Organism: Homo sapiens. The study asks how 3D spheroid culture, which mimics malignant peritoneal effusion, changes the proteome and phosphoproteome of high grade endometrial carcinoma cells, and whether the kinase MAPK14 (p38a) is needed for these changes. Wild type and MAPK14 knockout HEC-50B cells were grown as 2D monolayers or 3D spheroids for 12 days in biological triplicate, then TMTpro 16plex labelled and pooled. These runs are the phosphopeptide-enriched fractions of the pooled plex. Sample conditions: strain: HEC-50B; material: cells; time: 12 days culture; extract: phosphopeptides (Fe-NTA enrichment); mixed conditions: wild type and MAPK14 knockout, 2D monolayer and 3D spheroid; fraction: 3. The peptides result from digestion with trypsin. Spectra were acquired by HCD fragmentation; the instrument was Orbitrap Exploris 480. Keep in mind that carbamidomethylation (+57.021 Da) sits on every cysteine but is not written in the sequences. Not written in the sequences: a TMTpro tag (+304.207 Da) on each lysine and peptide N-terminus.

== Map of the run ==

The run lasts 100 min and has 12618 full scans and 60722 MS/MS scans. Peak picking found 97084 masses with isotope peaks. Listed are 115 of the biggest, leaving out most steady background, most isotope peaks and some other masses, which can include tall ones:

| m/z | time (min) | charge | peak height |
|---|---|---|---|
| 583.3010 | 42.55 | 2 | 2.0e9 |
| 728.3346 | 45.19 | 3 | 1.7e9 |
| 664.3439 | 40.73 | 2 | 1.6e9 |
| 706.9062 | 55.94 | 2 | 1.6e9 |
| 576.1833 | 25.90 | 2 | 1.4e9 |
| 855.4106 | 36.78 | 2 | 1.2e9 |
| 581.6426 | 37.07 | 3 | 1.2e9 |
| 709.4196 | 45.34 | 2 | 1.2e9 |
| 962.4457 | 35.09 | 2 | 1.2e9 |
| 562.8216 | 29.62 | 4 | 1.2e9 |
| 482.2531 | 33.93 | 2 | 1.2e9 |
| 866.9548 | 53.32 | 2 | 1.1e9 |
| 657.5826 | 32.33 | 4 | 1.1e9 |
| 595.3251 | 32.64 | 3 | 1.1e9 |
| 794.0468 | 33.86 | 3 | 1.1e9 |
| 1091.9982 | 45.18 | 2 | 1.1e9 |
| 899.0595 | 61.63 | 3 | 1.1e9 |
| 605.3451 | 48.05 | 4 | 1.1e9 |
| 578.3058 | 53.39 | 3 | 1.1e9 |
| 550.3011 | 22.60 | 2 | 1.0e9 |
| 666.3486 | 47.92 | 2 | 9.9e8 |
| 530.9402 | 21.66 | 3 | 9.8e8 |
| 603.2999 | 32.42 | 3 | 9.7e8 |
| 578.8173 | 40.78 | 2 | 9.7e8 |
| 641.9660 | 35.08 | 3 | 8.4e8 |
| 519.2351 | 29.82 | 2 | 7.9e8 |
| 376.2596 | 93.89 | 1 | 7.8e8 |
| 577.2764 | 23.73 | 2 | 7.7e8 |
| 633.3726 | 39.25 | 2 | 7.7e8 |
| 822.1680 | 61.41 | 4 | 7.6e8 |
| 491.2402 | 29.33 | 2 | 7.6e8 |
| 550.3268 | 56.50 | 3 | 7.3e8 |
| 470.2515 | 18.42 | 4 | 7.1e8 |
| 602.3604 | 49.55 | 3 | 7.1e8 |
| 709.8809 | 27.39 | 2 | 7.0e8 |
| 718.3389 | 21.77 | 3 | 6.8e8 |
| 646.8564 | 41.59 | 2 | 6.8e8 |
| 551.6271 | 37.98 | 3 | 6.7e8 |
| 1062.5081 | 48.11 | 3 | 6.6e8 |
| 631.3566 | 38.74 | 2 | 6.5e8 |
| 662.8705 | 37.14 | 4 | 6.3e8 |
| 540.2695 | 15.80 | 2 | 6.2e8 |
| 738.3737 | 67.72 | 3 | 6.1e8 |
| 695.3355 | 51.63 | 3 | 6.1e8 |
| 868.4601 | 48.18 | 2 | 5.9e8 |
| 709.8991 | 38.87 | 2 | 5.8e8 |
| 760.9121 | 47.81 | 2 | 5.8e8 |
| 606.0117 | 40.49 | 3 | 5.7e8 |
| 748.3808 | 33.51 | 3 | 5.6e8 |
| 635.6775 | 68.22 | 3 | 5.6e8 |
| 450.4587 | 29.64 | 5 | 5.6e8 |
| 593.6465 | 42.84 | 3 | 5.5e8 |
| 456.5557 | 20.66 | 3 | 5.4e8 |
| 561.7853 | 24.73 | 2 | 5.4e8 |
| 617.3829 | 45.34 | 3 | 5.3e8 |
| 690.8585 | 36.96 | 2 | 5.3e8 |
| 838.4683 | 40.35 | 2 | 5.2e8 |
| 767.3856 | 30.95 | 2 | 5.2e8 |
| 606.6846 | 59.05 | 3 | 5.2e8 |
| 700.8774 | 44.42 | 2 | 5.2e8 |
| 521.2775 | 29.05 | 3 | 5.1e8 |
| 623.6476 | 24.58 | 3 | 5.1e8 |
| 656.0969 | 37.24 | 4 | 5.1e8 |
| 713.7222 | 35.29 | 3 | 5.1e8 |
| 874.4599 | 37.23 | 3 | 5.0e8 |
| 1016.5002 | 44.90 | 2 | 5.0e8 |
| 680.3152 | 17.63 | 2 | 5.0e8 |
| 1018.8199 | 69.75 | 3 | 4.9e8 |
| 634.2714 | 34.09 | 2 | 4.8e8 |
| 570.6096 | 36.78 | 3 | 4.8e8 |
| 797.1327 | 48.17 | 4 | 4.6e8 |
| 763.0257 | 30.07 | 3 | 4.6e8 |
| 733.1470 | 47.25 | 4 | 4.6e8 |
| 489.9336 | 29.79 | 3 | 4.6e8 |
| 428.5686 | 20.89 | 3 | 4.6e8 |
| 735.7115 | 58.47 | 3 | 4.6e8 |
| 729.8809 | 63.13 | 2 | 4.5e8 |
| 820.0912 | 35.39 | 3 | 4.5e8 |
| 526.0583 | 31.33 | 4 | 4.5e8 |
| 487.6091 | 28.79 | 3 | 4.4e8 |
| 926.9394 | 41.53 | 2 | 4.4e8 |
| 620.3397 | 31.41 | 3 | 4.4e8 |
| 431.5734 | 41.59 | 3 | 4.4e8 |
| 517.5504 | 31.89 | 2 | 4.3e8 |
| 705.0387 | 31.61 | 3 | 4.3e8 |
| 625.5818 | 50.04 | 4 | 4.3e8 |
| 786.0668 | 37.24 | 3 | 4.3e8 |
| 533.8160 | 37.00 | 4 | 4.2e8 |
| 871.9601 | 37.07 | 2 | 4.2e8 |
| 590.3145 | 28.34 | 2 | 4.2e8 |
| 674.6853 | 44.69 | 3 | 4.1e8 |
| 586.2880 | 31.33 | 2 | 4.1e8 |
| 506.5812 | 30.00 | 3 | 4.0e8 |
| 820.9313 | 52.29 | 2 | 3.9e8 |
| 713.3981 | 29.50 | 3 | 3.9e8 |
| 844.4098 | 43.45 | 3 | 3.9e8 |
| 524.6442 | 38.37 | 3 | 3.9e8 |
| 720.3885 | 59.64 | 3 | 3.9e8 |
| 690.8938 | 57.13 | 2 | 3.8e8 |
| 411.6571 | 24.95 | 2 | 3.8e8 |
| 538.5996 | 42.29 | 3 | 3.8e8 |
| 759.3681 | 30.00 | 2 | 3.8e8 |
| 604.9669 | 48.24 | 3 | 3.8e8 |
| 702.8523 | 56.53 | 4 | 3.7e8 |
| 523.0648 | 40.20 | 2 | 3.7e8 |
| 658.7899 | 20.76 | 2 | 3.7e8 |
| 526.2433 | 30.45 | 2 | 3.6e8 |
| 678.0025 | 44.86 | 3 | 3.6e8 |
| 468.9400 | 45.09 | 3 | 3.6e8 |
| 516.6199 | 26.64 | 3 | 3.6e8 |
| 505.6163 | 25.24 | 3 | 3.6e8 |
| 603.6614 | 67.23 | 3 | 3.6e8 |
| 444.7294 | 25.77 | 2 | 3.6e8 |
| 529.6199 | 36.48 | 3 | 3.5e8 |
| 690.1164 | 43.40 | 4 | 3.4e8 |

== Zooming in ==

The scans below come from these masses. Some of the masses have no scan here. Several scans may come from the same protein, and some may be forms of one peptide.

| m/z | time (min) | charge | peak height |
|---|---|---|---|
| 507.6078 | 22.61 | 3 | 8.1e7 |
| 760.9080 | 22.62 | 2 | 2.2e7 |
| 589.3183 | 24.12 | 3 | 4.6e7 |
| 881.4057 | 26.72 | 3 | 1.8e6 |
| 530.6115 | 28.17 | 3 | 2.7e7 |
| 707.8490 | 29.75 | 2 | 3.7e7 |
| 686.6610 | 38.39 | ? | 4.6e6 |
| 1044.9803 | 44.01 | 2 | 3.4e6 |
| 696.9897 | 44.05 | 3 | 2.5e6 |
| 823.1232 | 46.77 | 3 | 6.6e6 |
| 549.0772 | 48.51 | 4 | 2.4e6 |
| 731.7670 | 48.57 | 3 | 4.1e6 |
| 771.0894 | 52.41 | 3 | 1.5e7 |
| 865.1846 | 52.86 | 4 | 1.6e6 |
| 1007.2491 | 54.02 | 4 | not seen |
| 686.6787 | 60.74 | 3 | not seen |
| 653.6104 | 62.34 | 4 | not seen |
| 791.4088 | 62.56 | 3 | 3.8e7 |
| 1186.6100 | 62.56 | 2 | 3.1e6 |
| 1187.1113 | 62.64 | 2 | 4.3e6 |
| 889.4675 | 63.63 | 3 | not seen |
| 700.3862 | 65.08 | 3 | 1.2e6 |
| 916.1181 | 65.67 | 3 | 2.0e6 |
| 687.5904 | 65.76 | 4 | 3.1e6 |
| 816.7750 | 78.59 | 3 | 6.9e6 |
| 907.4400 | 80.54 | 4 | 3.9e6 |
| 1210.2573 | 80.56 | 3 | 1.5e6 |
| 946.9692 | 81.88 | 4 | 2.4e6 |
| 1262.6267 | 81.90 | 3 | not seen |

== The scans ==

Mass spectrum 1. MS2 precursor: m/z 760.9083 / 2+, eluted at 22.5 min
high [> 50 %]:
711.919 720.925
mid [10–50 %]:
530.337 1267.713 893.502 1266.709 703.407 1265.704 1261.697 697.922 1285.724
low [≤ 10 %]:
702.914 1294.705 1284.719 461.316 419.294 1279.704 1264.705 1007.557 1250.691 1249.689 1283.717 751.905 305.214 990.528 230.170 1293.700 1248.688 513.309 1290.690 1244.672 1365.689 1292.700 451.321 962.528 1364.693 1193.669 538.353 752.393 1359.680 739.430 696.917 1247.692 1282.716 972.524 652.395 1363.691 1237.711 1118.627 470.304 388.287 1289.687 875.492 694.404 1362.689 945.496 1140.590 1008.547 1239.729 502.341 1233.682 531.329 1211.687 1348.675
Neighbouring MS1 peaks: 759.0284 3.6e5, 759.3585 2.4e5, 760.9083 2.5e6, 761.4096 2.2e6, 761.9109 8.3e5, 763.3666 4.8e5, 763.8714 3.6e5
Assignments: 451.321 [y1 +K] | 538.353 [y2 +S] | 652.395 [y3 +N] | 739.430 [y4 +S] | 893.502 [y6 +PG] | 461.316 [b1 +R] | 875.492 [y6-H2O] | 962.528 [y7-H3PO4] | 530.337 [b2-H3PO4] | 972.524 [b7-H3PO4] | 711.919 [precursor-H3PO4^2] | 751.905 [precursor-H2O^2] | 752.393 [precursor-NH3^2] | 305.214 [whole tag]
Ranking:
* RS[+79.9663]PGSNSK	very strong, 99%
Protein: General transcription factor II-I (GTF2I, P78347)

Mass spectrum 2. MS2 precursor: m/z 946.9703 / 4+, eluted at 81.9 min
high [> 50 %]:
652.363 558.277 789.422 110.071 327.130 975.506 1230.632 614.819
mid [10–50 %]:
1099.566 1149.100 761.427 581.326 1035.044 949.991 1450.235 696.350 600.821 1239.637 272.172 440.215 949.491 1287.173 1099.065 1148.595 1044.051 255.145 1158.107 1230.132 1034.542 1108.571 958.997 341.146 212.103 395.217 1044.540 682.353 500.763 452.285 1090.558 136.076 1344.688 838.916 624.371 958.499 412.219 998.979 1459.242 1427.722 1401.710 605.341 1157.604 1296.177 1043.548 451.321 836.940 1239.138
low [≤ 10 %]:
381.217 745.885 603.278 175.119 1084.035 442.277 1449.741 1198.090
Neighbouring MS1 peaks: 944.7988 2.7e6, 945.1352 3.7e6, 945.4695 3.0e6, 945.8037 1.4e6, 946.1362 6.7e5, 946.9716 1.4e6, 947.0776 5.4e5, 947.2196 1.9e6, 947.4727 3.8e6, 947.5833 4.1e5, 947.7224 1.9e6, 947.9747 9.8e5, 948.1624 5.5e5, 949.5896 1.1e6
Assignments: 175.119 [y1 +R] | 272.172 [y2 +P] | 442.277 [y4 +GI] | 605.341 [y5 +Y] | 975.506 [y8 +PSW] | 452.285 [b1 +F] | 581.326 [b2 +E] | 652.363 [b3 +A] | 789.422 [b4 +H] | 395.217 [b4^2] | 500.763 [b6^2 +PN] | 558.277 [b7^2 +D] | 614.819 [b8^2 +L] | 696.350 [b9^2 +Y] | 745.885 [b10^2 +V] | 838.916 [b12^2 +EG] | 255.145 [y2-NH3] | 600.821 [y10-H3PO4^2] | 949.491 [y16-H3PO4^2] | 1034.542 [y18-H3PO4^2] | 1099.065 [y19-H3PO4^2] | 1148.595 [y20-H3PO4^2] | 1230.132 [y21-H3PO4^2] | 1449.741 [y25-H3PO4^2] | 624.371 [a3] | 761.427 [a4] | 212.103 [internal-PN] | 327.130 [internal-PND] | 341.146 [internal-PEN] | 440.215 [internal-PNDL] | 603.278 [internal-PNDLY] | 110.071 [imm(H)] | 136.076 [imm(Y)] | 949.991 [y16-H3PO4^2 M+1] | 1035.044 [y18-H3PO4^2 M+1] | 1099.566 [y19-H3PO4^2 M+1] | 1149.100 [y20-H3PO4^2 M+1] | 1230.632 [y21-H3PO4^2 M+1]
Ranking:
* FEAHPNDLYVEGLPENIPFRS[+79.9663]PSWYGIPR	very strong, 99%
Protein: General transcription factor II-I (GTF2I, P78347)

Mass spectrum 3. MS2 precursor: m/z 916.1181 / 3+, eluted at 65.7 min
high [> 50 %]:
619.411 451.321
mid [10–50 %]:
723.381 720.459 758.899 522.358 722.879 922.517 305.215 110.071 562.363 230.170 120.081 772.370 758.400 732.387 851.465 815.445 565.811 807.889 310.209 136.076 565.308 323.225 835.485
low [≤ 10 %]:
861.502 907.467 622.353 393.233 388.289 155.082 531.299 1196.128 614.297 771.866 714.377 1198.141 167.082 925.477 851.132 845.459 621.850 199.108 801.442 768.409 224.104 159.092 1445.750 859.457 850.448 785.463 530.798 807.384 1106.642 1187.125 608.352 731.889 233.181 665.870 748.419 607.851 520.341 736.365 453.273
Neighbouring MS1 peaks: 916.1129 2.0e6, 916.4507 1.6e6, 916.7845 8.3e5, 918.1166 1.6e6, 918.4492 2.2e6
Assignments: 451.321 [y1 +K] | 522.358 [y2 +A] | 619.411 [y3 +P] | 310.209 [y3^2] | 720.459 [y4 +T] | 835.485 [y5 +D] | 922.517 [y6 +S] | 1106.642 [y8 +AL] | 562.363 [b2 +TR] | 785.463 [b5-H3PO4] | 393.233 [b5-H3PO4^2] | 530.798 [b7-H3PO4^2] | 614.297 [b8-H3PO4^2] | 771.866 [b11-H3PO4^2] | 807.384 [b12-H3PO4^2] | 155.082 [internal-PG] | 199.108 [internal-TP] | 120.081 [imm(F)] | 305.215 [whole tag] | 807.889 [b12-H3PO4^2 M+1]
Ranking:
* TRPGS[+79.9663]FQS[+79.9663]LSDALSDTPAK	strong, 95%
Protein: Spermatogenesis-defective protein 39 homolog (VIPAS39, Q9H9C1)

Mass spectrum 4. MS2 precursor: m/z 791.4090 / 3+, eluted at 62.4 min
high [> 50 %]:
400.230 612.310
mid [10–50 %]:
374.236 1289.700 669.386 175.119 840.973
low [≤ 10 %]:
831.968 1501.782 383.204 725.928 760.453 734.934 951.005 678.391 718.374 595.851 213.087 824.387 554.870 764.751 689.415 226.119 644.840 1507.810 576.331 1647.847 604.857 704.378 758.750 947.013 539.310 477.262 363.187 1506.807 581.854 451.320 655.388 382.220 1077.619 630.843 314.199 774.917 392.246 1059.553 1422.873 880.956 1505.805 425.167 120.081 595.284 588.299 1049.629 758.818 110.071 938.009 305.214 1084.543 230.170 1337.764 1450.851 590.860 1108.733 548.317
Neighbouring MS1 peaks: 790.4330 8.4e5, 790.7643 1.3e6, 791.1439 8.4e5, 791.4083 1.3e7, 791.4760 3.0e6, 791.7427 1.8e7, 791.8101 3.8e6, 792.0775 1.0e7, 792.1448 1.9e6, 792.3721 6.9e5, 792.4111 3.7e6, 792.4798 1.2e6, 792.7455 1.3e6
Assignments: 175.119 [y1 +R] | 400.230 [y3 +PQ] | 612.310 [y5 +PD] | 824.387 [y7 +PD] | 1084.543 [y9 +FL] | 1647.847 [y15] | 951.005 [y17^2 +PR] | 363.187 [b3^2 +S[+79.9663]PR] | 588.299 [b8^2] | 644.840 [b9^2 +L] | 718.374 [b10^2 +F] | 774.917 [b11^2 +L] | 880.956 [b13^2 +PD] | 382.220 [y3-H2O] | 383.204 [y3-NH3] | 595.284 [y5-NH3] | 314.199 [b3-H3PO4^2] | 1077.619 [b8-H3PO4] | 539.310 [b8-H3PO4^2] | 595.851 [b9-H3PO4^2] | 1337.764 [b10-H3PO4] | 669.386 [b10-H3PO4^2] | 1450.851 [b11-H3PO4] | 725.928 [b11-H3PO4^2] | 831.968 [b13-H3PO4^2] | 938.009 [b15-H3PO4^2] | 758.750 [precursor-H3PO4^3] | 213.087 [internal-PD] | 226.119 [internal-PQ] | 425.167 [internal-PDPD] | 120.081 [imm(F)] | 305.214 [whole tag]
Ranking:
* S[+79.9663]PRPAGPQLFLPDPDPQR	very strong, 99%
Protein: Protein PAXX (PAXX, Q9BUH6)

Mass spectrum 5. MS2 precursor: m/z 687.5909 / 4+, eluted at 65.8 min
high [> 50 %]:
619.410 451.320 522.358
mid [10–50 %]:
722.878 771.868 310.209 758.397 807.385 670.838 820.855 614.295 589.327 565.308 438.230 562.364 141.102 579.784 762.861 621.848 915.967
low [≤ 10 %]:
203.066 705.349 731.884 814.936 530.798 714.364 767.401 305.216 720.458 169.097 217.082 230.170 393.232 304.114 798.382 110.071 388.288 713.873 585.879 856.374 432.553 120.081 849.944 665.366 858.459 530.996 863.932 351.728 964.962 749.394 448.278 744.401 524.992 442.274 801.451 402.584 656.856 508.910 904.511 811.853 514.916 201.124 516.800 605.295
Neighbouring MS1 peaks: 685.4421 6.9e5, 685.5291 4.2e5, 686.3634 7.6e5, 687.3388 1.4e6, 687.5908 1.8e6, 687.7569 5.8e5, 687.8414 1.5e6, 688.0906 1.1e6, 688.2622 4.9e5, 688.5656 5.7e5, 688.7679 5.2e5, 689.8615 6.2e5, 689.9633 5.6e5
Assignments: 451.320 [y1 +K] | 522.358 [y2 +A] | 619.410 [y3 +P] | 310.209 [y3^2] | 720.458 [y4 +T] | 562.364 [b2 +TR] | 579.784 [b7^2] | 820.855 [b11^2] | 856.374 [b12^2 +A] | 351.728 [y4-H2O^2] | 904.511 [y6-H2O] | 393.232 [b5-H3PO4^2] | 530.798 [b7-H3PO4^2] | 614.295 [b8-H3PO4^2] | 670.838 [b9-H3PO4^2] | 771.868 [b11-H3PO4^2] | 811.853 [b11-H2O^2] | 807.385 [b12-H3PO4^2] | 863.932 [b13-H3PO4^2] | 964.962 [b15-H3PO4^2] | 141.102 [internal-PA-CO] | 169.097 [internal-PA] | 201.124 [internal-LS] | 203.066 [internal-SD] | 217.082 [internal-DT] | 304.114 [internal-SDT] | 120.081 [imm(F)] | 305.216 [whole tag]
Ranking:
* TRPGS[+79.9663]FQS[+79.9663]LSDALSDTPAK at M+1	strong, 95%
Protein: Spermatogenesis-defective protein 39 homolog (VIPAS39, Q9H9C1)

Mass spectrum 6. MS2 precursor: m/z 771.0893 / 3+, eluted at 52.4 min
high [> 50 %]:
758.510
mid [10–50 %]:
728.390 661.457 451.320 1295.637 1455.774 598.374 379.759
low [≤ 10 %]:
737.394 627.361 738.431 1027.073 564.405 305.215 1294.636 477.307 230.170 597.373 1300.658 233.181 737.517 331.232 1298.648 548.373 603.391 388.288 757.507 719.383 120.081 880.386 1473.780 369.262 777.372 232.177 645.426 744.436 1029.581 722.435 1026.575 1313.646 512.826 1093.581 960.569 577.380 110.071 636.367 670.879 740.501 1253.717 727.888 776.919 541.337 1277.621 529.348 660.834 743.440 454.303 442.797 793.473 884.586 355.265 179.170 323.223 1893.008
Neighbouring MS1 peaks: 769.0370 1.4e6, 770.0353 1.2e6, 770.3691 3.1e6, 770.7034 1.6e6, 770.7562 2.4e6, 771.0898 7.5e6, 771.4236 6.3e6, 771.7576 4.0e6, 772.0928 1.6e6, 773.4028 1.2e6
Assignments: 451.320 [y1 +K] | 564.405 [y2 +L] | 661.457 [y3 +P] | 331.232 [y3^2] | 758.510 [y4 +P] | 379.759 [y4^2] | 960.569 [y6 +SD] | 737.517 [b1 +K] | 369.262 [b1^2] | 884.586 [b2 +F] | 442.797 [b2^2] | 777.372 [b9^2] | 740.501 [y4-H2O] | 477.307 [b3-H3PO4^2] | 512.826 [b4-H3PO4^2] | 541.337 [b5-H3PO4^2] | 1253.717 [b7-H3PO4] | 627.361 [b7-H3PO4^2] | 670.879 [b8-H3PO4^2] | 1455.774 [b9-H3PO4] | 728.390 [b9-H3PO4^2] | 776.919 [b10-H3PO4^2] | 738.431 [precursor-H3PO4^3] | 120.081 [imm(F)] | 305.215 [whole tag]
Ranking:
* KFS[+79.9663]AGGDSDPPLK	very strong, 99%
Protein: Zinc finger CCCH domain-containing protein 11A (ZC3H11A, O75152)

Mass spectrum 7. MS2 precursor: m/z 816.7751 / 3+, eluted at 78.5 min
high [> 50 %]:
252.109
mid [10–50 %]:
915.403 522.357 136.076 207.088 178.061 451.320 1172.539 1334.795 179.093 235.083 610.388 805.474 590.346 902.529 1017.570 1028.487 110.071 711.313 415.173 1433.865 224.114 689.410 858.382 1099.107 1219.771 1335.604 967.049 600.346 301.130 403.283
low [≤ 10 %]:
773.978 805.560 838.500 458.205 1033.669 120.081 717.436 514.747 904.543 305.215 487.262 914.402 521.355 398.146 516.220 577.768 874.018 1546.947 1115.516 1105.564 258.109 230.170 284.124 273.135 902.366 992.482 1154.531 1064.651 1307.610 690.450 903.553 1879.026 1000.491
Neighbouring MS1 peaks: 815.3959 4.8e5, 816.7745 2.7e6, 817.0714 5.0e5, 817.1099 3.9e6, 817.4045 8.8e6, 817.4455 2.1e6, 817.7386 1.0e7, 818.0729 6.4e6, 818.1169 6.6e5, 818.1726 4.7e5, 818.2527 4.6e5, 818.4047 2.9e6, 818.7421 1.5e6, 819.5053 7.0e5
Assignments: 451.320 [y1 +K] | 1433.865 [y10] | 717.436 [y10^2] | 1546.947 [y11 +L] | 773.978 [y11^2] | 305.215 [whole tag]
Ranking:
* DS[+79.9663]DLSLGVTINVWGRK	weak, 60%
* DSDLS[+79.9663]LGVTINVWGRK	very weak, 30%
Same sequence; the site is what is uncertain.
Protein: EF-hand domain-containing family member C2 (EFHC2, Q5JST6)

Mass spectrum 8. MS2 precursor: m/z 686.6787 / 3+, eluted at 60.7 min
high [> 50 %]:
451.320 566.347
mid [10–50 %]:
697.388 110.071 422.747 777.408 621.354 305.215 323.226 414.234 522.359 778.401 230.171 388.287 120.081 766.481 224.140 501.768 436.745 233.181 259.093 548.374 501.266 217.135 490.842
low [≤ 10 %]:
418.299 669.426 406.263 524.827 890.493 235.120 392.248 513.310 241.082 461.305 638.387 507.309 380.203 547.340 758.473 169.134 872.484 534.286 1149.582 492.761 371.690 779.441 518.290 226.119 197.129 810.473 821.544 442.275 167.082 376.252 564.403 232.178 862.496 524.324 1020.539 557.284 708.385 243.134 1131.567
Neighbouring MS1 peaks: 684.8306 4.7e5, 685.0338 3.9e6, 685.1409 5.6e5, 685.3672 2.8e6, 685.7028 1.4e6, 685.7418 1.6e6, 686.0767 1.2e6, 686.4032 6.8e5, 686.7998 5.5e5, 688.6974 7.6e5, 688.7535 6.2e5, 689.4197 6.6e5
Assignments: -
Ranking: no peptide assigned

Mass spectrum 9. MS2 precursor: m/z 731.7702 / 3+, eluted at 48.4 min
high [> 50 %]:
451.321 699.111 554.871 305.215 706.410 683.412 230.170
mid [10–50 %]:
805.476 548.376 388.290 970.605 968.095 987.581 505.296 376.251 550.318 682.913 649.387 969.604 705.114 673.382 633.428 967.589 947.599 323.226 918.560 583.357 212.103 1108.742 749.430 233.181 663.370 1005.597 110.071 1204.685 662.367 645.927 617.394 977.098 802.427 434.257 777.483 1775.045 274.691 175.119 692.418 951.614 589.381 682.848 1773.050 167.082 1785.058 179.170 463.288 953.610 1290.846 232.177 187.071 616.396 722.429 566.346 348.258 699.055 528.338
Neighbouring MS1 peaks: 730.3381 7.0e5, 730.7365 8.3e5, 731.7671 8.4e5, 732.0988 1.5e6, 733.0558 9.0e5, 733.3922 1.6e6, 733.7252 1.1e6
Assignments: 451.321 [y1 +K] | 1108.742 [y4 +PQK] | 554.871 [y4^2] | 376.251 [b1 +A] | 463.288 [b2 +S] | 550.318 [b3 +S] | 649.387 [b4 +V] | 706.410 [b5 +G] | 805.476 [b6 +V] | 918.560 [b7 +L] | 589.381 [y5-H3PO4^2] | 1290.846 [y6-H3PO4] | 645.927 [y6-H3PO4^2] | 987.581 [b8-H3PO4] | 348.258 [a1] | 777.483 [a6] | 699.111 [precursor-H3PO4^3] | 305.215 [whole tag]
Ranking:
* ASSVGVLS[+79.9663]PQKK	strong, 90%
Protein: HMG domain-containing protein 4 (HMGXB4, Q9UGU5)

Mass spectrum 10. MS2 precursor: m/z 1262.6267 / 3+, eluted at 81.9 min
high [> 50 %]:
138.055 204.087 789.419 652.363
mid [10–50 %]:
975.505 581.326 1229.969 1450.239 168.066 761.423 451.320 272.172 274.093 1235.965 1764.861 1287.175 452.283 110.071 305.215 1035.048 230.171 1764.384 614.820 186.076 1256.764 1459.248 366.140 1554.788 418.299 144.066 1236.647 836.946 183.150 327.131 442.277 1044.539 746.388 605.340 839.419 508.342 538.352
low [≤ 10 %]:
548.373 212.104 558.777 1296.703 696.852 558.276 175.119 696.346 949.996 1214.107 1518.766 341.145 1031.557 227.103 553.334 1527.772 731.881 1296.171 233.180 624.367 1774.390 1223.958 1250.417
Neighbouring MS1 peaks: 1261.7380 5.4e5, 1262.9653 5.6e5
Assignments: 175.119 [y1 +R] | 272.172 [y2 +P] | 442.277 [y4 +GI] | 605.340 [y5 +Y] | 975.505 [y8 +PSW] | 452.283 [b1 +F] | 581.326 [b2 +E] | 652.363 [b3 +A] | 789.419 [b4 +H] | 558.276 [b7^2 +PND] | 614.820 [b8^2 +L] | 696.346 [b9^2 +Y] | 1287.175 [y22-H3PO4^2] | 1518.766 [y26-H3PO4^2] | 553.334 [a2] | 624.367 [a3] | 761.423 [a4] | 212.104 [internal-PN] | 227.103 [internal-PE] | 327.131 [internal-PND] | 110.071 [imm(H)] | 305.215 [whole tag] | 558.777 [b7^2 M+1] | 696.852 [b9^2 M+1]
Ranking:
* FEAHPNDLYVEGLPEN[+0.9840]IPFRS[+79.9663]PSWYGIPR	weak, 45%
* FEAHPNDLYVEGLPENIPFRS[+79.9663]PSWYGIPR at M+1	weak, 40%
A deamidated peptide is hard to tell from a heavier isotope of the unmodified one.
Protein: General transcription factor II-I (GTF2I, P78347)

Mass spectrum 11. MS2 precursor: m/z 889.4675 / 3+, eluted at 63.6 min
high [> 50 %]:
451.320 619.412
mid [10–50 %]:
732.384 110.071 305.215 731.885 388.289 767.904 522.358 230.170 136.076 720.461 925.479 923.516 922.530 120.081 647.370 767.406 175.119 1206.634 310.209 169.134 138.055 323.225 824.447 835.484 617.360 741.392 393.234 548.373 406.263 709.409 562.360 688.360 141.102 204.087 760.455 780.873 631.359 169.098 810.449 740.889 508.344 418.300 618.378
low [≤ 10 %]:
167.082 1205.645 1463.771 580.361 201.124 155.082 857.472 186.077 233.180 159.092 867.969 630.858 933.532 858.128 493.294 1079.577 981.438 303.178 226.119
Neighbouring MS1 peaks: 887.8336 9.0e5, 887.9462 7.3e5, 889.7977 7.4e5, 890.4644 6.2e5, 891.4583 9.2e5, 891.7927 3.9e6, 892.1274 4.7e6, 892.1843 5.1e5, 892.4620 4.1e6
Compared with scan 3, this peptide measures about 79.95 Da lighter. Shared peaks include that scan's b2, y1, y2, y3, y3^2, y4 and y5.
Assignments: 451.320 [y1 +K] | 522.358 [y2 +A] | 619.412 [y3 +P] | 310.209 [y3^2] | 720.461 [y4 +T] | 835.484 [y5 +D] | 406.263 [b1 +T] | 562.360 [b2 +R] | 780.873 [b11^2] | 393.234 [b5-H3PO4^2] | 630.858 [b9-H3PO4^2] | 731.885 [b11-H3PO4^2] | 767.406 [b12-H3PO4^2] | 120.081 [imm(F)] | 305.215 [whole tag] | 631.359 [b9-H3PO4^2 M+1] | 732.384 [b11-H3PO4^2 M+1]
Ranking:
* TRPGS[+79.9663]FQSLSDALSDTPAK	moderate, 80%
* TRPGSFQS[+79.9663]LSDALSDTPAK	very weak, 5%
Same sequence; the site is what is uncertain.
Protein: Spermatogenesis-defective protein 39 homolog (VIPAS39, Q9H9C1)

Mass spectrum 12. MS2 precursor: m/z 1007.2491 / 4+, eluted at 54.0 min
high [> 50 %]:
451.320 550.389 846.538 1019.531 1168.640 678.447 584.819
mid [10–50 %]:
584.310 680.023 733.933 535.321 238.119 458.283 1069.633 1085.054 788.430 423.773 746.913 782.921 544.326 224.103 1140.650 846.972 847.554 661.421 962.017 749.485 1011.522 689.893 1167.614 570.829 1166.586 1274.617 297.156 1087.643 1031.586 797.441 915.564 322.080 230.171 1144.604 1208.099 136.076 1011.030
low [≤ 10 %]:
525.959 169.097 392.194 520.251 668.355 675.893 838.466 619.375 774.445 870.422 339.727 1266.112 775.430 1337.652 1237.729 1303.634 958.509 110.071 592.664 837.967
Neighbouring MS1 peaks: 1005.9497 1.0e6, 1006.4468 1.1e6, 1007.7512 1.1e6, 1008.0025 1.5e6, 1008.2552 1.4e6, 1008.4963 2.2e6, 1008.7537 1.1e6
Assignments: 451.320 [y1 +K] | 550.389 [y2 +V] | 678.447 [y3 +Q] | 339.727 [y3^2] | 749.485 [y4 +A] | 846.538 [y5 +P] | 423.773 [y5^2] | 1167.614 [y8 +PGS[+79.9663]] | 584.310 [y8^2] | 668.355 [y10^2 +PA] | 870.422 [y30^4] | 774.445 [b4] | 1031.586 [b7 +AVS] | 1168.640 [b8 +H] | 584.819 [b8^2] | 689.893 [b10^2 +PL] | 746.913 [b11^2 +N] | 797.441 [b12^2 +T] | 846.972 [b13^2 +V] | 962.017 [b15^2 +TE] | 1019.531 [b16^2 +D] | 680.023 [b16^3] | 1085.054 [b17^2 +M] | 1166.586 [b18^2 +Y] | 661.421 [y3-NH3] | 915.564 [y6-H3PO4] | 458.283 [y6-H3PO4^2] | 1069.633 [y8-H3PO4] | 535.321 [y8-H3PO4^2] | 1237.729 [y10-H3PO4] | 788.430 [b12-H2O^2] | 837.967 [b13-H2O^2] | 838.466 [b13-NH3^2] | 1208.099 [b19-H2O^2] | 1337.652 [b22-NH3^2] | 1140.650 [a8] | 169.097 [internal-PA] | 297.156 [internal-PAQ] | 322.080 [internal-PGS[+79.9663]] | 110.071 [imm(H)] | 136.076 [imm(Y)]
Ranking:
* SRPEAVSHPLNTVTEDMYTNGSPAPGS[+79.9663]PAQVK	strong, 90%
Protein: 55 kDa erythrocyte membrane protein (MPP1, Q00013)

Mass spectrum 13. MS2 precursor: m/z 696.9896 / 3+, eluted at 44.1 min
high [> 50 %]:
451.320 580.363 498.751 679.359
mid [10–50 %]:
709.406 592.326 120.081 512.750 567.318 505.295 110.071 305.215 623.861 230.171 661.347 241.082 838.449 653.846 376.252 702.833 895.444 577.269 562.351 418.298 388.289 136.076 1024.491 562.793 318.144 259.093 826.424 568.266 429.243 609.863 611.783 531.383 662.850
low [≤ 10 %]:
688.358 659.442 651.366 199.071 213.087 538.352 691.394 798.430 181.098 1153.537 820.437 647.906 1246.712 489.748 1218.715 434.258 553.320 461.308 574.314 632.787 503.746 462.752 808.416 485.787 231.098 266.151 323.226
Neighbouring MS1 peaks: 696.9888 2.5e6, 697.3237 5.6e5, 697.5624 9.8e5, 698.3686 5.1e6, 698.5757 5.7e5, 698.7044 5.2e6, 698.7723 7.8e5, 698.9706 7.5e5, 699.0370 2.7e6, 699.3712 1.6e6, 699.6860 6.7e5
Assignments: 451.320 [y1 +K] | 580.363 [y2 +E] | 709.406 [y3 +E] | 838.449 [y4 +E] | 376.252 [b1 +A] | 505.295 [b2 +E] | 592.326 [b3 +S] | 679.359 [b4 +S] | 826.424 [b5 +F] | 562.351 [y2-H2O] | 691.394 [y3-H2O] | 820.437 [y4-H2O] | 574.314 [b3-H2O] | 661.347 [b4-H2O] | 808.416 [b5-H2O] | 895.444 [b6-H3PO4] | 1024.491 [b7-H3PO4] | 1153.537 [b8-H3PO4] | 651.366 [a4] | 798.430 [a5] | 231.098 [internal-EE-CO] | 241.082 [internal-EE-H2O] | 259.093 [internal-EE] | 120.081 [imm(F)] | 305.215 [whole tag]
Ranking:
* AESSFS[+79.9663]EEEEEK	very strong, 99%
Protein: COMM domain-containing protein 10 (COMMD10, Q9Y6G5)

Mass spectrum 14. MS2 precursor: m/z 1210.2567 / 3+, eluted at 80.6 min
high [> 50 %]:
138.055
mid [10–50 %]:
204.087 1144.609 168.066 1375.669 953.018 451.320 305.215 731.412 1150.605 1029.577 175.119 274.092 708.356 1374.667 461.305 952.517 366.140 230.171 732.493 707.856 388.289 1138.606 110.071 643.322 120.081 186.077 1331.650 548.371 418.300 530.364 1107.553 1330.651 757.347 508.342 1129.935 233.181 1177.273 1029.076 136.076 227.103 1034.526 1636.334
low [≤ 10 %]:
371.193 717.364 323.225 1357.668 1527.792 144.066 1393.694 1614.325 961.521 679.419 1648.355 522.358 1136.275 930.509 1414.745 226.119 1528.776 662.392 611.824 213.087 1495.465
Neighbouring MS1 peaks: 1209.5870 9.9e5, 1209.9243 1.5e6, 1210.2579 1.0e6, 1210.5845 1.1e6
Assignments: 175.119 [y1 +R] | 643.322 [y5] | 1107.553 [y9] | 662.392 [b3 +SRN] | 1374.667 [y12-H3PO4] | 952.517 [y14-H3PO4^2] | 731.412 [b4-H3PO4] | 707.856 [b10-H3PO4^2] | 1527.792 [b11-H3PO4] | 1029.076 [b13-H3PO4^2] | 120.081 [imm(F)] | 136.076 [imm(Y)] | 305.215 [whole tag] | 708.356 [b10-H3PO4^2 M+1] | 953.018 [y14-H3PO4^2 M+1] | 1029.577 [b13-H3PO4^2 M+1] | 1375.669 [y12-H3PO4 M+1]
Ranking:
* SRNS[+79.9663]FSSYAQLPKPTS[+79.9663]TYSLSSFFR at M+2	weak, 40%
* SRNSFS[+79.9663]SYAQLPKPTS[+79.9663]TYSLSSFFR at M+2	very weak, 20%
* SRNSFSS[+79.9663]YAQLPKPTS[+79.9663]TYSLSSFFR at M+2	very weak, 15%
* SRNS[+79.9663]FSSYAQLPKPT[+79.9663]STYSLSSFFR at M+2	very weak, 5%
* anything else	very weak, 20%
Same sequence; the site is what is uncertain.
Protein: Spermatogenesis-defective protein 39 homolog (VIPAS39, Q9H9C1), if the peptide is right

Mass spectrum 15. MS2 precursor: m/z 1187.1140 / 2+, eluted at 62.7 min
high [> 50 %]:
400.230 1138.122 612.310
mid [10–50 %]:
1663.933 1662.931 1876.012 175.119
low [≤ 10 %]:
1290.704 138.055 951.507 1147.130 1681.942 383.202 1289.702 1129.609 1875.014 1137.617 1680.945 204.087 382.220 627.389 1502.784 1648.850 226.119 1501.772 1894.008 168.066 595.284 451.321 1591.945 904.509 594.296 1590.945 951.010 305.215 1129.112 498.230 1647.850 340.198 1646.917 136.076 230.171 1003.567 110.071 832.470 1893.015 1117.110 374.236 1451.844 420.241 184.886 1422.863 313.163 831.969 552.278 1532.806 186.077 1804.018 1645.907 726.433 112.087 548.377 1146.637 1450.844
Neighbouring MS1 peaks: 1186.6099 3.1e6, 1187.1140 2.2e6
Assignments: 175.119 [y1 +R] | 400.230 [y3 +PQ] | 612.310 [y5 +PD] | 1647.850 [y15] | 951.010 [y17^2 +PR] | 382.220 [y3-H2O] | 383.202 [y3-NH3] | 498.230 [y4-NH3] | 594.296 [y5-H2O] | 595.284 [y5-NH3] | 627.389 [b3-H3PO4] | 1450.844 [b11-H3PO4] | 1662.931 [b13-H3PO4] | 831.969 [b13-H3PO4^2] | 1875.014 [b15-H3PO4] | 1137.617 [precursor-H3PO4^2] | 226.119 [internal-PQ] | 112.087 [imm(R-NH3)] | 305.215 [whole tag] | 832.470 [b13-H3PO4^2 M+1] | 951.507 [y17^2 M+1] | 1138.122 [precursor-H3PO4^2 M+1] | 1451.844 [b11-H3PO4 M+1] | 1648.850 [y15 M+1] | 1663.933 [b13-H3PO4 M+1] | 1876.012 [b15-H3PO4 M+1]
Ranking:
* S[+79.9663]PRPAGPQLFLPDPDPQR at M+1	strong, 90%
Protein: Protein PAXX (PAXX, Q9BUH6)

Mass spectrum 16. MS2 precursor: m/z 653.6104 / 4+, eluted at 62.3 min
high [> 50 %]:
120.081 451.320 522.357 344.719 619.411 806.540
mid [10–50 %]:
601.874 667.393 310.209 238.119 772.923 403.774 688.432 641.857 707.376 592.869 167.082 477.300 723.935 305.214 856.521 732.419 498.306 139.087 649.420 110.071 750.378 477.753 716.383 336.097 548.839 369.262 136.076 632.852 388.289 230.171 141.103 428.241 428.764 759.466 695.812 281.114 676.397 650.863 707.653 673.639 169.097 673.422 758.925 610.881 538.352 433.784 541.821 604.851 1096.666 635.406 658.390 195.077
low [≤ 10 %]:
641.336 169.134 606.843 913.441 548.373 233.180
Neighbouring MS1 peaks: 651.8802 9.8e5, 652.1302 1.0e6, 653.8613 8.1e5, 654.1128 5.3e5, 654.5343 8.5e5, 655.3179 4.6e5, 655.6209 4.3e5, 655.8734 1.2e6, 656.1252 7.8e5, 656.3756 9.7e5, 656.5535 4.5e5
Assignments: 451.320 [y1 +K] | 522.357 [y2 +A] | 619.411 [y3 +P] | 310.209 [y3^2] | 477.753 [y6^2 +PAS[+79.9663]] | 369.262 [b1^2 +K] | 650.863 [b6^2] | 716.383 [b7^2 +M] | 772.923 [b8^2 +L] | 688.432 [y4-H3PO4] | 344.719 [y4-H3PO4^2] | 759.466 [y5-H3PO4] | 856.521 [y6-H3PO4] | 428.764 [y6-H3PO4^2] | 806.540 [b2-H3PO4] | 403.774 [b2-H3PO4^2] | 601.874 [b6-H3PO4^2] | 641.857 [b6-H2O^2] | 667.393 [b7-H3PO4^2] | 707.376 [b7-H2O^2] | 723.935 [b8-H3PO4^2] | 141.103 [internal-PA-CO] | 169.097 [internal-PA] | 336.097 [internal-PAS[+79.9663]] | 641.336 [internal-PPTTML] | 305.214 [whole tag]
Ranking:
* KS[+79.9663]PPTTMLLPAS[+79.9663]PAK	very strong, 98%
Protein: HMG domain-containing protein 4 (HMGXB4, Q9UGU5)

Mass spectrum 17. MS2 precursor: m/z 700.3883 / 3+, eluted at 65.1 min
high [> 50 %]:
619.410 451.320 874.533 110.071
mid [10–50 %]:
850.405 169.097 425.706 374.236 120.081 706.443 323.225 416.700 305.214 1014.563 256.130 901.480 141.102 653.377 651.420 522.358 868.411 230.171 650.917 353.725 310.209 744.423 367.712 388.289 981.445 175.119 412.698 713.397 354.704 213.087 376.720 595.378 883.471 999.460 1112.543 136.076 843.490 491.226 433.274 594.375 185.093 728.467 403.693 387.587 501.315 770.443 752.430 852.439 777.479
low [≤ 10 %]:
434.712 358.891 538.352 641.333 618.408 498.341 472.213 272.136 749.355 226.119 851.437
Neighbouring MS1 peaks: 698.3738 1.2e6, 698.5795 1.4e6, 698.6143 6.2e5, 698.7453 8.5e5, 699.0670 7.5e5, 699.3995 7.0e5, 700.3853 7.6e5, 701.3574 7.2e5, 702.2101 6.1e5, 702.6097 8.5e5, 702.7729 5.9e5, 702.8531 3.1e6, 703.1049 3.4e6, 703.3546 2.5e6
Compared with scan 16, this peptide measures about 512.27 Da lighter. Recurring here: that scan's y1, y2, y3 and y3^2.
Assignments: 451.320 [y1 +K] | 522.358 [y2 +A] | 619.410 [y3 +P] | 310.209 [y3^2] | 706.443 [y4 +S] | 353.725 [y4^2] | 777.479 [y5 +A] | 874.533 [y6 +P] | 472.213 [b1 +S[+79.9663]] | 868.411 [b5] | 999.460 [b6 +M] | 1112.543 [b7 +L] | 749.355 [b4-H2O] | 770.443 [b5-H3PO4] | 850.405 [b5-H2O] | 901.480 [b6-H3PO4] | 981.445 [b6-H2O] | 1014.563 [b7-H3PO4] | 256.130 [internal-PAS] | 641.333 [internal-PPTTML] | 305.214 [whole tag]
Ranking:
* S[+79.9663]PPTTMLLPASPAK	very strong, 99%
Protein: HMG domain-containing protein 4 (HMGXB4, Q9UGU5)

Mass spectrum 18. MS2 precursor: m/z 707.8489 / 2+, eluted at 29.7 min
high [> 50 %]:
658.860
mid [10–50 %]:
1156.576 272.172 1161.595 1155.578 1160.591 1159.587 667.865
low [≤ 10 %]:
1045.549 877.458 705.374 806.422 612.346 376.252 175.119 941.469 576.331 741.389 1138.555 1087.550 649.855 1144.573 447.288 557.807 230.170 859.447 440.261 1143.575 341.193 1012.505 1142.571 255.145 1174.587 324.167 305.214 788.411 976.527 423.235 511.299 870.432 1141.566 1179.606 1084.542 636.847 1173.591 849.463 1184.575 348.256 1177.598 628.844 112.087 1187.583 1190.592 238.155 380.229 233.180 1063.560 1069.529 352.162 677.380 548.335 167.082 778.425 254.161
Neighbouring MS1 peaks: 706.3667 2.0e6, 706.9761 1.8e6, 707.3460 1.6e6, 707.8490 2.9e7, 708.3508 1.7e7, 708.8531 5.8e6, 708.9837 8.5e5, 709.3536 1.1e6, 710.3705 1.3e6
Assignments: 175.119 [y1 +R] | 272.172 [y2 +P] | 376.252 [b1 +A] | 447.288 [b2 +A] | 576.331 [b3 +E] | 705.374 [b4 +E] | 806.422 [b5 +T] | 877.458 [b6 +A] | 976.527 [b7 +V] | 254.161 [y2-H2O] | 255.145 [y2-NH3] | 341.193 [y3-H3PO4] | 440.261 [y4-H3PO4] | 511.299 [y5-H3PO4] | 612.346 [y6-H3PO4] | 741.389 [y7-H3PO4] | 870.432 [y8-H3PO4] | 941.469 [y9-H3PO4] | 788.411 [b5-H2O] | 859.447 [b6-H2O] | 1045.549 [b8-H3PO4] | 348.256 [a1] | 548.335 [a3] | 677.380 [a4] | 778.425 [a5] | 849.463 [a6] | 658.860 [precursor-H3PO4^2] | 112.087 [imm(R-NH3)] | 305.214 [whole tag]
Ranking:
* AAEETAVS[+79.9663]PR	very strong, 99%
Protein: Protein PAXX (PAXX, Q9BUH6)

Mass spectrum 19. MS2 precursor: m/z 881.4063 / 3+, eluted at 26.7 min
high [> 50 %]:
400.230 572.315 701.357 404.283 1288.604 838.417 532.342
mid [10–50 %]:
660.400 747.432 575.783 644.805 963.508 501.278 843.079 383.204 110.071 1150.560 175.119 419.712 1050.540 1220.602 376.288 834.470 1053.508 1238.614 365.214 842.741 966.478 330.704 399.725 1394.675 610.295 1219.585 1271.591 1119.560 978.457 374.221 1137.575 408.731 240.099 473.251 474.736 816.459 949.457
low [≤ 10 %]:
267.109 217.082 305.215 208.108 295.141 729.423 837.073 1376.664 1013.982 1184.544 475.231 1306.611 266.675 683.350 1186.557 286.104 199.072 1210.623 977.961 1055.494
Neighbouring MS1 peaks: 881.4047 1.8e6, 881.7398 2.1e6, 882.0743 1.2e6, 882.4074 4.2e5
Assignments: 175.119 [y1 +R] | 400.230 [y4 +PGA] | 501.278 [y5 +T] | 572.315 [y6 +A] | 701.357 [y7 +E] | 838.417 [y8 +H] | 419.712 [y8^2] | 966.478 [y9 +Q] | 1053.508 [y10 +S] | 1150.560 [y11 +P] | 575.783 [y11^2] | 404.283 [b1 +V] | 532.342 [b2 +Q] | 660.400 [b3 +Q] | 747.432 [b4 +S] | 834.470 [b5 +S] | 963.508 [b6 +E] | 1050.540 [b7 +S] | 1137.575 [b8 +S] | 1238.614 [b9 +T] | 383.204 [y4-NH3] | 683.350 [y7-H2O] | 949.457 [y9-NH3] | 474.736 [y9-H2O^2] | 475.231 [y9-NH3^2] | 1219.585 [y12-H3PO4] | 610.295 [y12-H3PO4^2] | 1306.611 [y13-H3PO4] | 729.423 [b4-H2O] | 816.459 [b5-H2O] | 1119.560 [b8-H2O] | 1220.602 [b9-H2O] | 1394.675 [b11-H3PO4] | 376.288 [a1] | 1210.623 [a9] | 199.072 [internal-SE-H2O] | 217.082 [internal-SE] | 267.109 [internal-HE] | 110.071 [imm(H)] | 305.215 [whole tag]
Ranking:
* VQQSSESSTSS[+79.9663]PSQHEATPGAR	very strong, 99%
Protein: Zinc finger CCCH domain-containing protein 11A (ZC3H11A, O75152) (or a close relative)

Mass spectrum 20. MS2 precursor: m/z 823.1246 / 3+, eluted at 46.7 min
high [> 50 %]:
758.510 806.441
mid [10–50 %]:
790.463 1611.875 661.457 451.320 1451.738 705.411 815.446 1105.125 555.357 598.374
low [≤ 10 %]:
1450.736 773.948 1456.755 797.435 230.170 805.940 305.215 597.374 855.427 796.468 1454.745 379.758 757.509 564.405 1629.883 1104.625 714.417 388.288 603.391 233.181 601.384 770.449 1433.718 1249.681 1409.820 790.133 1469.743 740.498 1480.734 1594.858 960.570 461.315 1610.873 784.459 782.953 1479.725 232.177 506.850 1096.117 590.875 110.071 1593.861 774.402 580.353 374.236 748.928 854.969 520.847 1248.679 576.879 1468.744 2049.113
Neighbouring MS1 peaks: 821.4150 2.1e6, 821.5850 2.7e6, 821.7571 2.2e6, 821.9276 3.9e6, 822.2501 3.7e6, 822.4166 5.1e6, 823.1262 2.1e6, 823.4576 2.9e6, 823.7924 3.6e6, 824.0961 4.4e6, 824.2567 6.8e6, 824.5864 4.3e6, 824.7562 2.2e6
Relative to scan 6, this peptide measures about 156.11 Da heavier. Recurring here: scan 6's y1, y2, y3, y4, y4^2 and y6. Shifted by that mass, divided by the ion's charge: that scan's b2^2 to 520.847 (b3^2 here), b9^2 to 855.427 (b10^2 here).
Assignments: 451.320 [y1 +K] | 564.405 [y2 +L] | 661.457 [y3 +P] | 758.510 [y4 +P] | 379.758 [y4^2] | 960.570 [y6 +SD] | 461.315 [b1 +R] | 520.847 [b3^2 +KF] | 855.427 [b10^2] | 740.498 [y4-H2O] | 555.357 [b4-H3PO4^2] | 590.875 [b5-H3PO4^2] | 1409.820 [b8-H3PO4] | 705.411 [b8-H3PO4^2] | 748.928 [b9-H3PO4^2] | 1611.875 [b10-H3PO4] | 806.441 [b10-H3PO4^2] | 854.969 [b11-H3PO4^2] | 790.463 [precursor-H3PO4^3] | 305.215 [whole tag]
Ranking:
* RKFS[+79.9663]AGGDSDPPLK	very strong, 99%
Protein: Zinc finger CCCH domain-containing protein 11A (ZC3H11A, O75152)

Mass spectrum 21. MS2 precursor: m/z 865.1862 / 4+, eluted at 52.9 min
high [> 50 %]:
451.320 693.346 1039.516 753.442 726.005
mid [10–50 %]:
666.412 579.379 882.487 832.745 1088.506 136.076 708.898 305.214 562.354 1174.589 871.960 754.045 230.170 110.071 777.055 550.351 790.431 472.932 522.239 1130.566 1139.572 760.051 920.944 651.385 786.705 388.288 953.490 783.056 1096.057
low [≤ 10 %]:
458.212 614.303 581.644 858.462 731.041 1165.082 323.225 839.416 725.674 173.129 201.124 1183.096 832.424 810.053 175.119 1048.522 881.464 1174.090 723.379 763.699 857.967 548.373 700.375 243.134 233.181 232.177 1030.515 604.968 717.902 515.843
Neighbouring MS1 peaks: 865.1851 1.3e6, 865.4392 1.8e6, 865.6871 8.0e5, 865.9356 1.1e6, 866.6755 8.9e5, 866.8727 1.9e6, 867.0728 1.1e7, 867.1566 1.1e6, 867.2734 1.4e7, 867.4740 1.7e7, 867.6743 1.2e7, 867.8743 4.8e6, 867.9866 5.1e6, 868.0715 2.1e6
Assignments: 451.320 [y1 +K] | 579.379 [y2 +Q] | 666.412 [y3 +S] | 753.442 [y4 +S] | 882.487 [y5 +E] | 515.843 [b3^2 +RKH] | 700.375 [b6^2 +S[+79.9663]SD] | 839.416 [b8^2 +DY] | 920.944 [b9^2 +Y] | 614.303 [b9^3] | 1088.506 [b12^2 +YGD] | 726.005 [b12^3] | 763.699 [b13^3 +I] | 562.354 [y2-NH3] | 550.351 [b4-H3PO4^2] | 651.385 [b6-H3PO4^2] | 708.898 [b7-H3PO4^2] | 790.431 [b8-H3PO4^2] | 871.960 [b9-H3PO4^2] | 953.490 [b10-H3PO4^2] | 1039.516 [b12-H3PO4^2] | 1096.057 [b13-H3PO4^2] | 1139.572 [b14-H3PO4^2] | 1183.096 [b15-H3PO4^2] | 173.129 [internal-IS-CO] | 201.124 [internal-IS] | 243.134 [internal-LE] | 110.071 [imm(H)] | 136.076 [imm(Y)] | 305.214 [whole tag]
Ranking:
* RKHS[+79.9663]SDDYYYGDISSLESSQK	strong, 90%
* RKHSS[+79.9663]DDYYYGDISSLESSQK	very weak, 5%
Same sequence; the site is what is uncertain.
Protein: HMG domain-containing protein 4 (HMGXB4, Q9UGU5)

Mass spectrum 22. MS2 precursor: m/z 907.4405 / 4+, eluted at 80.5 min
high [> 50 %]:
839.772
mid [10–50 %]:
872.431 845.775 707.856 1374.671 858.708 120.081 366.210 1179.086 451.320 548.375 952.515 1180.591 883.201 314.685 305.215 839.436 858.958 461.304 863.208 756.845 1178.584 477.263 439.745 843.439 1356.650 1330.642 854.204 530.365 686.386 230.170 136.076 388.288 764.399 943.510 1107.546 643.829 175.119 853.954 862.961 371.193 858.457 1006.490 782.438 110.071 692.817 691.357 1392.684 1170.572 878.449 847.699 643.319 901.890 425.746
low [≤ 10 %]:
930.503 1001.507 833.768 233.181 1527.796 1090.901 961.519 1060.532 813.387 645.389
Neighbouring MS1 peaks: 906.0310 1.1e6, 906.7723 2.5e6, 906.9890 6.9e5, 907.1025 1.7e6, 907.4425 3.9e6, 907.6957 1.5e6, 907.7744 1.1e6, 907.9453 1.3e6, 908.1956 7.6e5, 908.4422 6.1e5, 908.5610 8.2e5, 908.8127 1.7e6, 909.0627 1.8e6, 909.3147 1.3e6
Assignments: 175.119 [y1 +R] | 643.319 [y5] | 843.439 [y7 +SL] | 1006.490 [y8 +Y] | 1107.546 [y9 +T] | 1001.507 [y14^2] | 692.817 [b9^2] | 756.845 [b10^2 +Q] | 813.387 [b11^2 +L] | 1392.684 [b18^2] | 1374.671 [y12-H3PO4] | 952.515 [y14-H3PO4^2] | 366.210 [b4-H3PO4^2] | 439.745 [b5-H3PO4^2] | 643.829 [b9-H3PO4^2] | 707.856 [b10-H3PO4^2] | 1527.796 [b11-H3PO4] | 764.399 [b11-H3PO4^2] | 120.081 [imm(F)] | 136.076 [imm(Y)] | 305.215 [whole tag]
Ranking:
* S[+79.9663]RNSFSSYAQLPKPTS[+79.9663]TYSLSSFFR	weak, 40%
* SRNS[+79.9663]FSSYAQLPKPTS[+79.9663]TYSLSSFFR	very weak, 30%
* S[+79.9663]RNSFSSYAQLPKPT[+79.9663]STYSLSSFFR	very weak, 10%
* SRNS[+79.9663]FSSYAQLPKPT[+79.9663]STYSLSSFFR	very weak, 5%
* anything else	very weak, 15%
Same sequence; the site is what is uncertain.
Protein: Spermatogenesis-defective protein 39 homolog (VIPAS39, Q9H9C1)

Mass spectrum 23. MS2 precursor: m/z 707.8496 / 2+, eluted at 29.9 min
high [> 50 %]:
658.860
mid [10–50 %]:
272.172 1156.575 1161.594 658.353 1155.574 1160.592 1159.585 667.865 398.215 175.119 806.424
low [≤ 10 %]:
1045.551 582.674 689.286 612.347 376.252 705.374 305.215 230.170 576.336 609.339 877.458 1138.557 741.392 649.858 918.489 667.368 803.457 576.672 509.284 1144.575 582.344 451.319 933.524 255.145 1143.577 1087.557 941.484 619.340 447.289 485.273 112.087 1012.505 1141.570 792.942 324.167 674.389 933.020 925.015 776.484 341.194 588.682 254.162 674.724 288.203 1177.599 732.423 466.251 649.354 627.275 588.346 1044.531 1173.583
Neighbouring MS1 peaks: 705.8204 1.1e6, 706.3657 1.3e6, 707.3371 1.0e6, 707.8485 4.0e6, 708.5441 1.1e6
The same precursor as scan 18 and at about the same time. Shared peaks include that scan's b1, b2, b3, b4, b5, b6, y1 and y2.
Assignments: 175.119 [y1 +R] | 272.172 [y2 +P] | 376.252 [b1 +A] | 447.289 [b2 +A] | 576.336 [b3 +E] | 705.374 [b4 +E] | 806.424 [b5 +T] | 877.458 [b6 +A] | 254.162 [y2-H2O] | 255.145 [y2-NH3] | 341.194 [y3-H3PO4] | 612.347 [y6-H3PO4] | 741.392 [y7-H3PO4] | 1045.551 [b8-H3PO4] | 658.860 [precursor-H3PO4^2] | 112.087 [imm(R-NH3)] | 305.215 [whole tag]
Ranking:
* AAEETAVS[+79.9663]PR	very strong, 99%
Protein: Protein PAXX (PAXX, Q9BUH6)

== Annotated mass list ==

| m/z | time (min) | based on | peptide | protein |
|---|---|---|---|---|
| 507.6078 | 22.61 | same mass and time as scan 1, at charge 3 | RS[+79.9663]PGSNSK | GTF2I |
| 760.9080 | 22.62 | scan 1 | RS[+79.9663]PGSNSK | GTF2I |
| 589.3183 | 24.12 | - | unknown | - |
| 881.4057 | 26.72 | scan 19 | VQQSSESSTSS[+79.9663]PSQHEATPGAR | ZC3H11A (or a close relative) |
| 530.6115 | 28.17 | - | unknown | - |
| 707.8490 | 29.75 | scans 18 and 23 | AAEETAVS[+79.9663]PR | PAXX |
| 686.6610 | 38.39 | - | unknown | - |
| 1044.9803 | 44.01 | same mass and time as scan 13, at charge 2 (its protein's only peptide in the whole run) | AESSFS[+79.9663]EEEEEK | COMMD10 (rests on one peptide) |
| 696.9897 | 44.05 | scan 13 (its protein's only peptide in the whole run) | AESSFS[+79.9663]EEEEEK | COMMD10 (rests on one peptide) |
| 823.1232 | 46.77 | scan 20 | RKFS[+79.9663]AGGDSDPPLK | ZC3H11A |
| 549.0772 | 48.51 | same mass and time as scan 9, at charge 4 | ASSVGVLS[+79.9663]PQKK | HMGXB4 |
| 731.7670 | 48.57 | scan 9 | ASSVGVLS[+79.9663]PQKK | HMGXB4 |
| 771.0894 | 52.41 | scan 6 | KFS[+79.9663]AGGDSDPPLK | ZC3H11A |
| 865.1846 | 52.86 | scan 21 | RKHS[+79.9663]SDDYYYGDISSLESSQK (site uncertain) | HMGXB4 |
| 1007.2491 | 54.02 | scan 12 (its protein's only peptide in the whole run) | SRPEAVSHPLNTVTEDMYTNGSPAPGS[+79.9663]PAQVK | MPP1 (rests on one peptide) |
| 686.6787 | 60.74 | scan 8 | unknown | - |
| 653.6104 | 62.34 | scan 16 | KS[+79.9663]PPTTMLLPAS[+79.9663]PAK | HMGXB4 |
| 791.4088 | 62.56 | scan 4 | S[+79.9663]PRPAGPQLFLPDPDPQR | PAXX |
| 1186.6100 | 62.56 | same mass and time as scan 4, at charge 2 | S[+79.9663]PRPAGPQLFLPDPDPQR | PAXX |
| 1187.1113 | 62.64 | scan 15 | S[+79.9663]PRPAGPQLFLPDPDPQR at M+1 | PAXX |
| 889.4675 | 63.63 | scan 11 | TRPGS[+79.9663]FQSLSDALSDTPAK (site uncertain) | VIPAS39 |
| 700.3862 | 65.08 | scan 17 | S[+79.9663]PPTTMLLPASPAK | HMGXB4 |
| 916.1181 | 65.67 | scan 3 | TRPGS[+79.9663]FQS[+79.9663]LSDALSDTPAK | VIPAS39 |
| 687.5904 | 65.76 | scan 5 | TRPGS[+79.9663]FQS[+79.9663]LSDALSDTPAK at M+1 | VIPAS39 |
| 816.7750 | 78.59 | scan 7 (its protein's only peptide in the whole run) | DS[+79.9663]DLSLGVTINVWGRK (site uncertain) | EFHC2 (rests on one peptide) |
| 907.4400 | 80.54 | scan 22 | S[+79.9663]RNSFSSYAQLPKPTS[+79.9663]TYSLSSFFR (site uncertain) | VIPAS39 |
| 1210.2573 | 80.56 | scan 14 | SRNS[+79.9663]FSSYAQLPKPTS[+79.9663]TYSLSSFFR at M+2 (only a guess) | VIPAS39, if the peptide is right |
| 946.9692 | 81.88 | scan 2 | FEAHPNDLYVEGLPENIPFRS[+79.9663]PSWYGIPR | GTF2I |
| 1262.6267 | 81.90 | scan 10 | FEAHPNDLYVEGLPEN[+0.9840]IPFRS[+79.9663]PSWYGIPR (uncertain) | GTF2I |

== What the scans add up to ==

- Scans 1, 2 and 10: 2 peptides of General transcription factor II-I (GTF2I, P78347). These scans cover residues 495-523 and 673-680 of its 998 residues.
- Scans 3, 5, 11 and 22: 2 peptides of Spermatogenesis-defective protein 39 homolog (VIPAS39, Q9H9C1). These scans cover residues 90-114 and 117-135 of its 493 residues. Scan 14 may belong here too.
- Scans 4, 15, 18 and 23: 2 peptides of Protein PAXX (PAXX, Q9BUH6). These scans cover residues 141-150 and 152-169 of its 204 residues.
- Scans 6, 19 and 20: 3 peptides of Zinc finger CCCH domain-containing protein 11A (ZC3H11A, O75152). These scans cover residues 287-300 and 485-506 of its 810 residues. 1 of the peptides could also come from a close relative.
- Scans 9, 16, 17 and 21: 4 peptides of HMG domain-containing protein 4 (HMGXB4, Q9UGU5). These scans cover residues 76-96 and 490-515 of its 601 residues.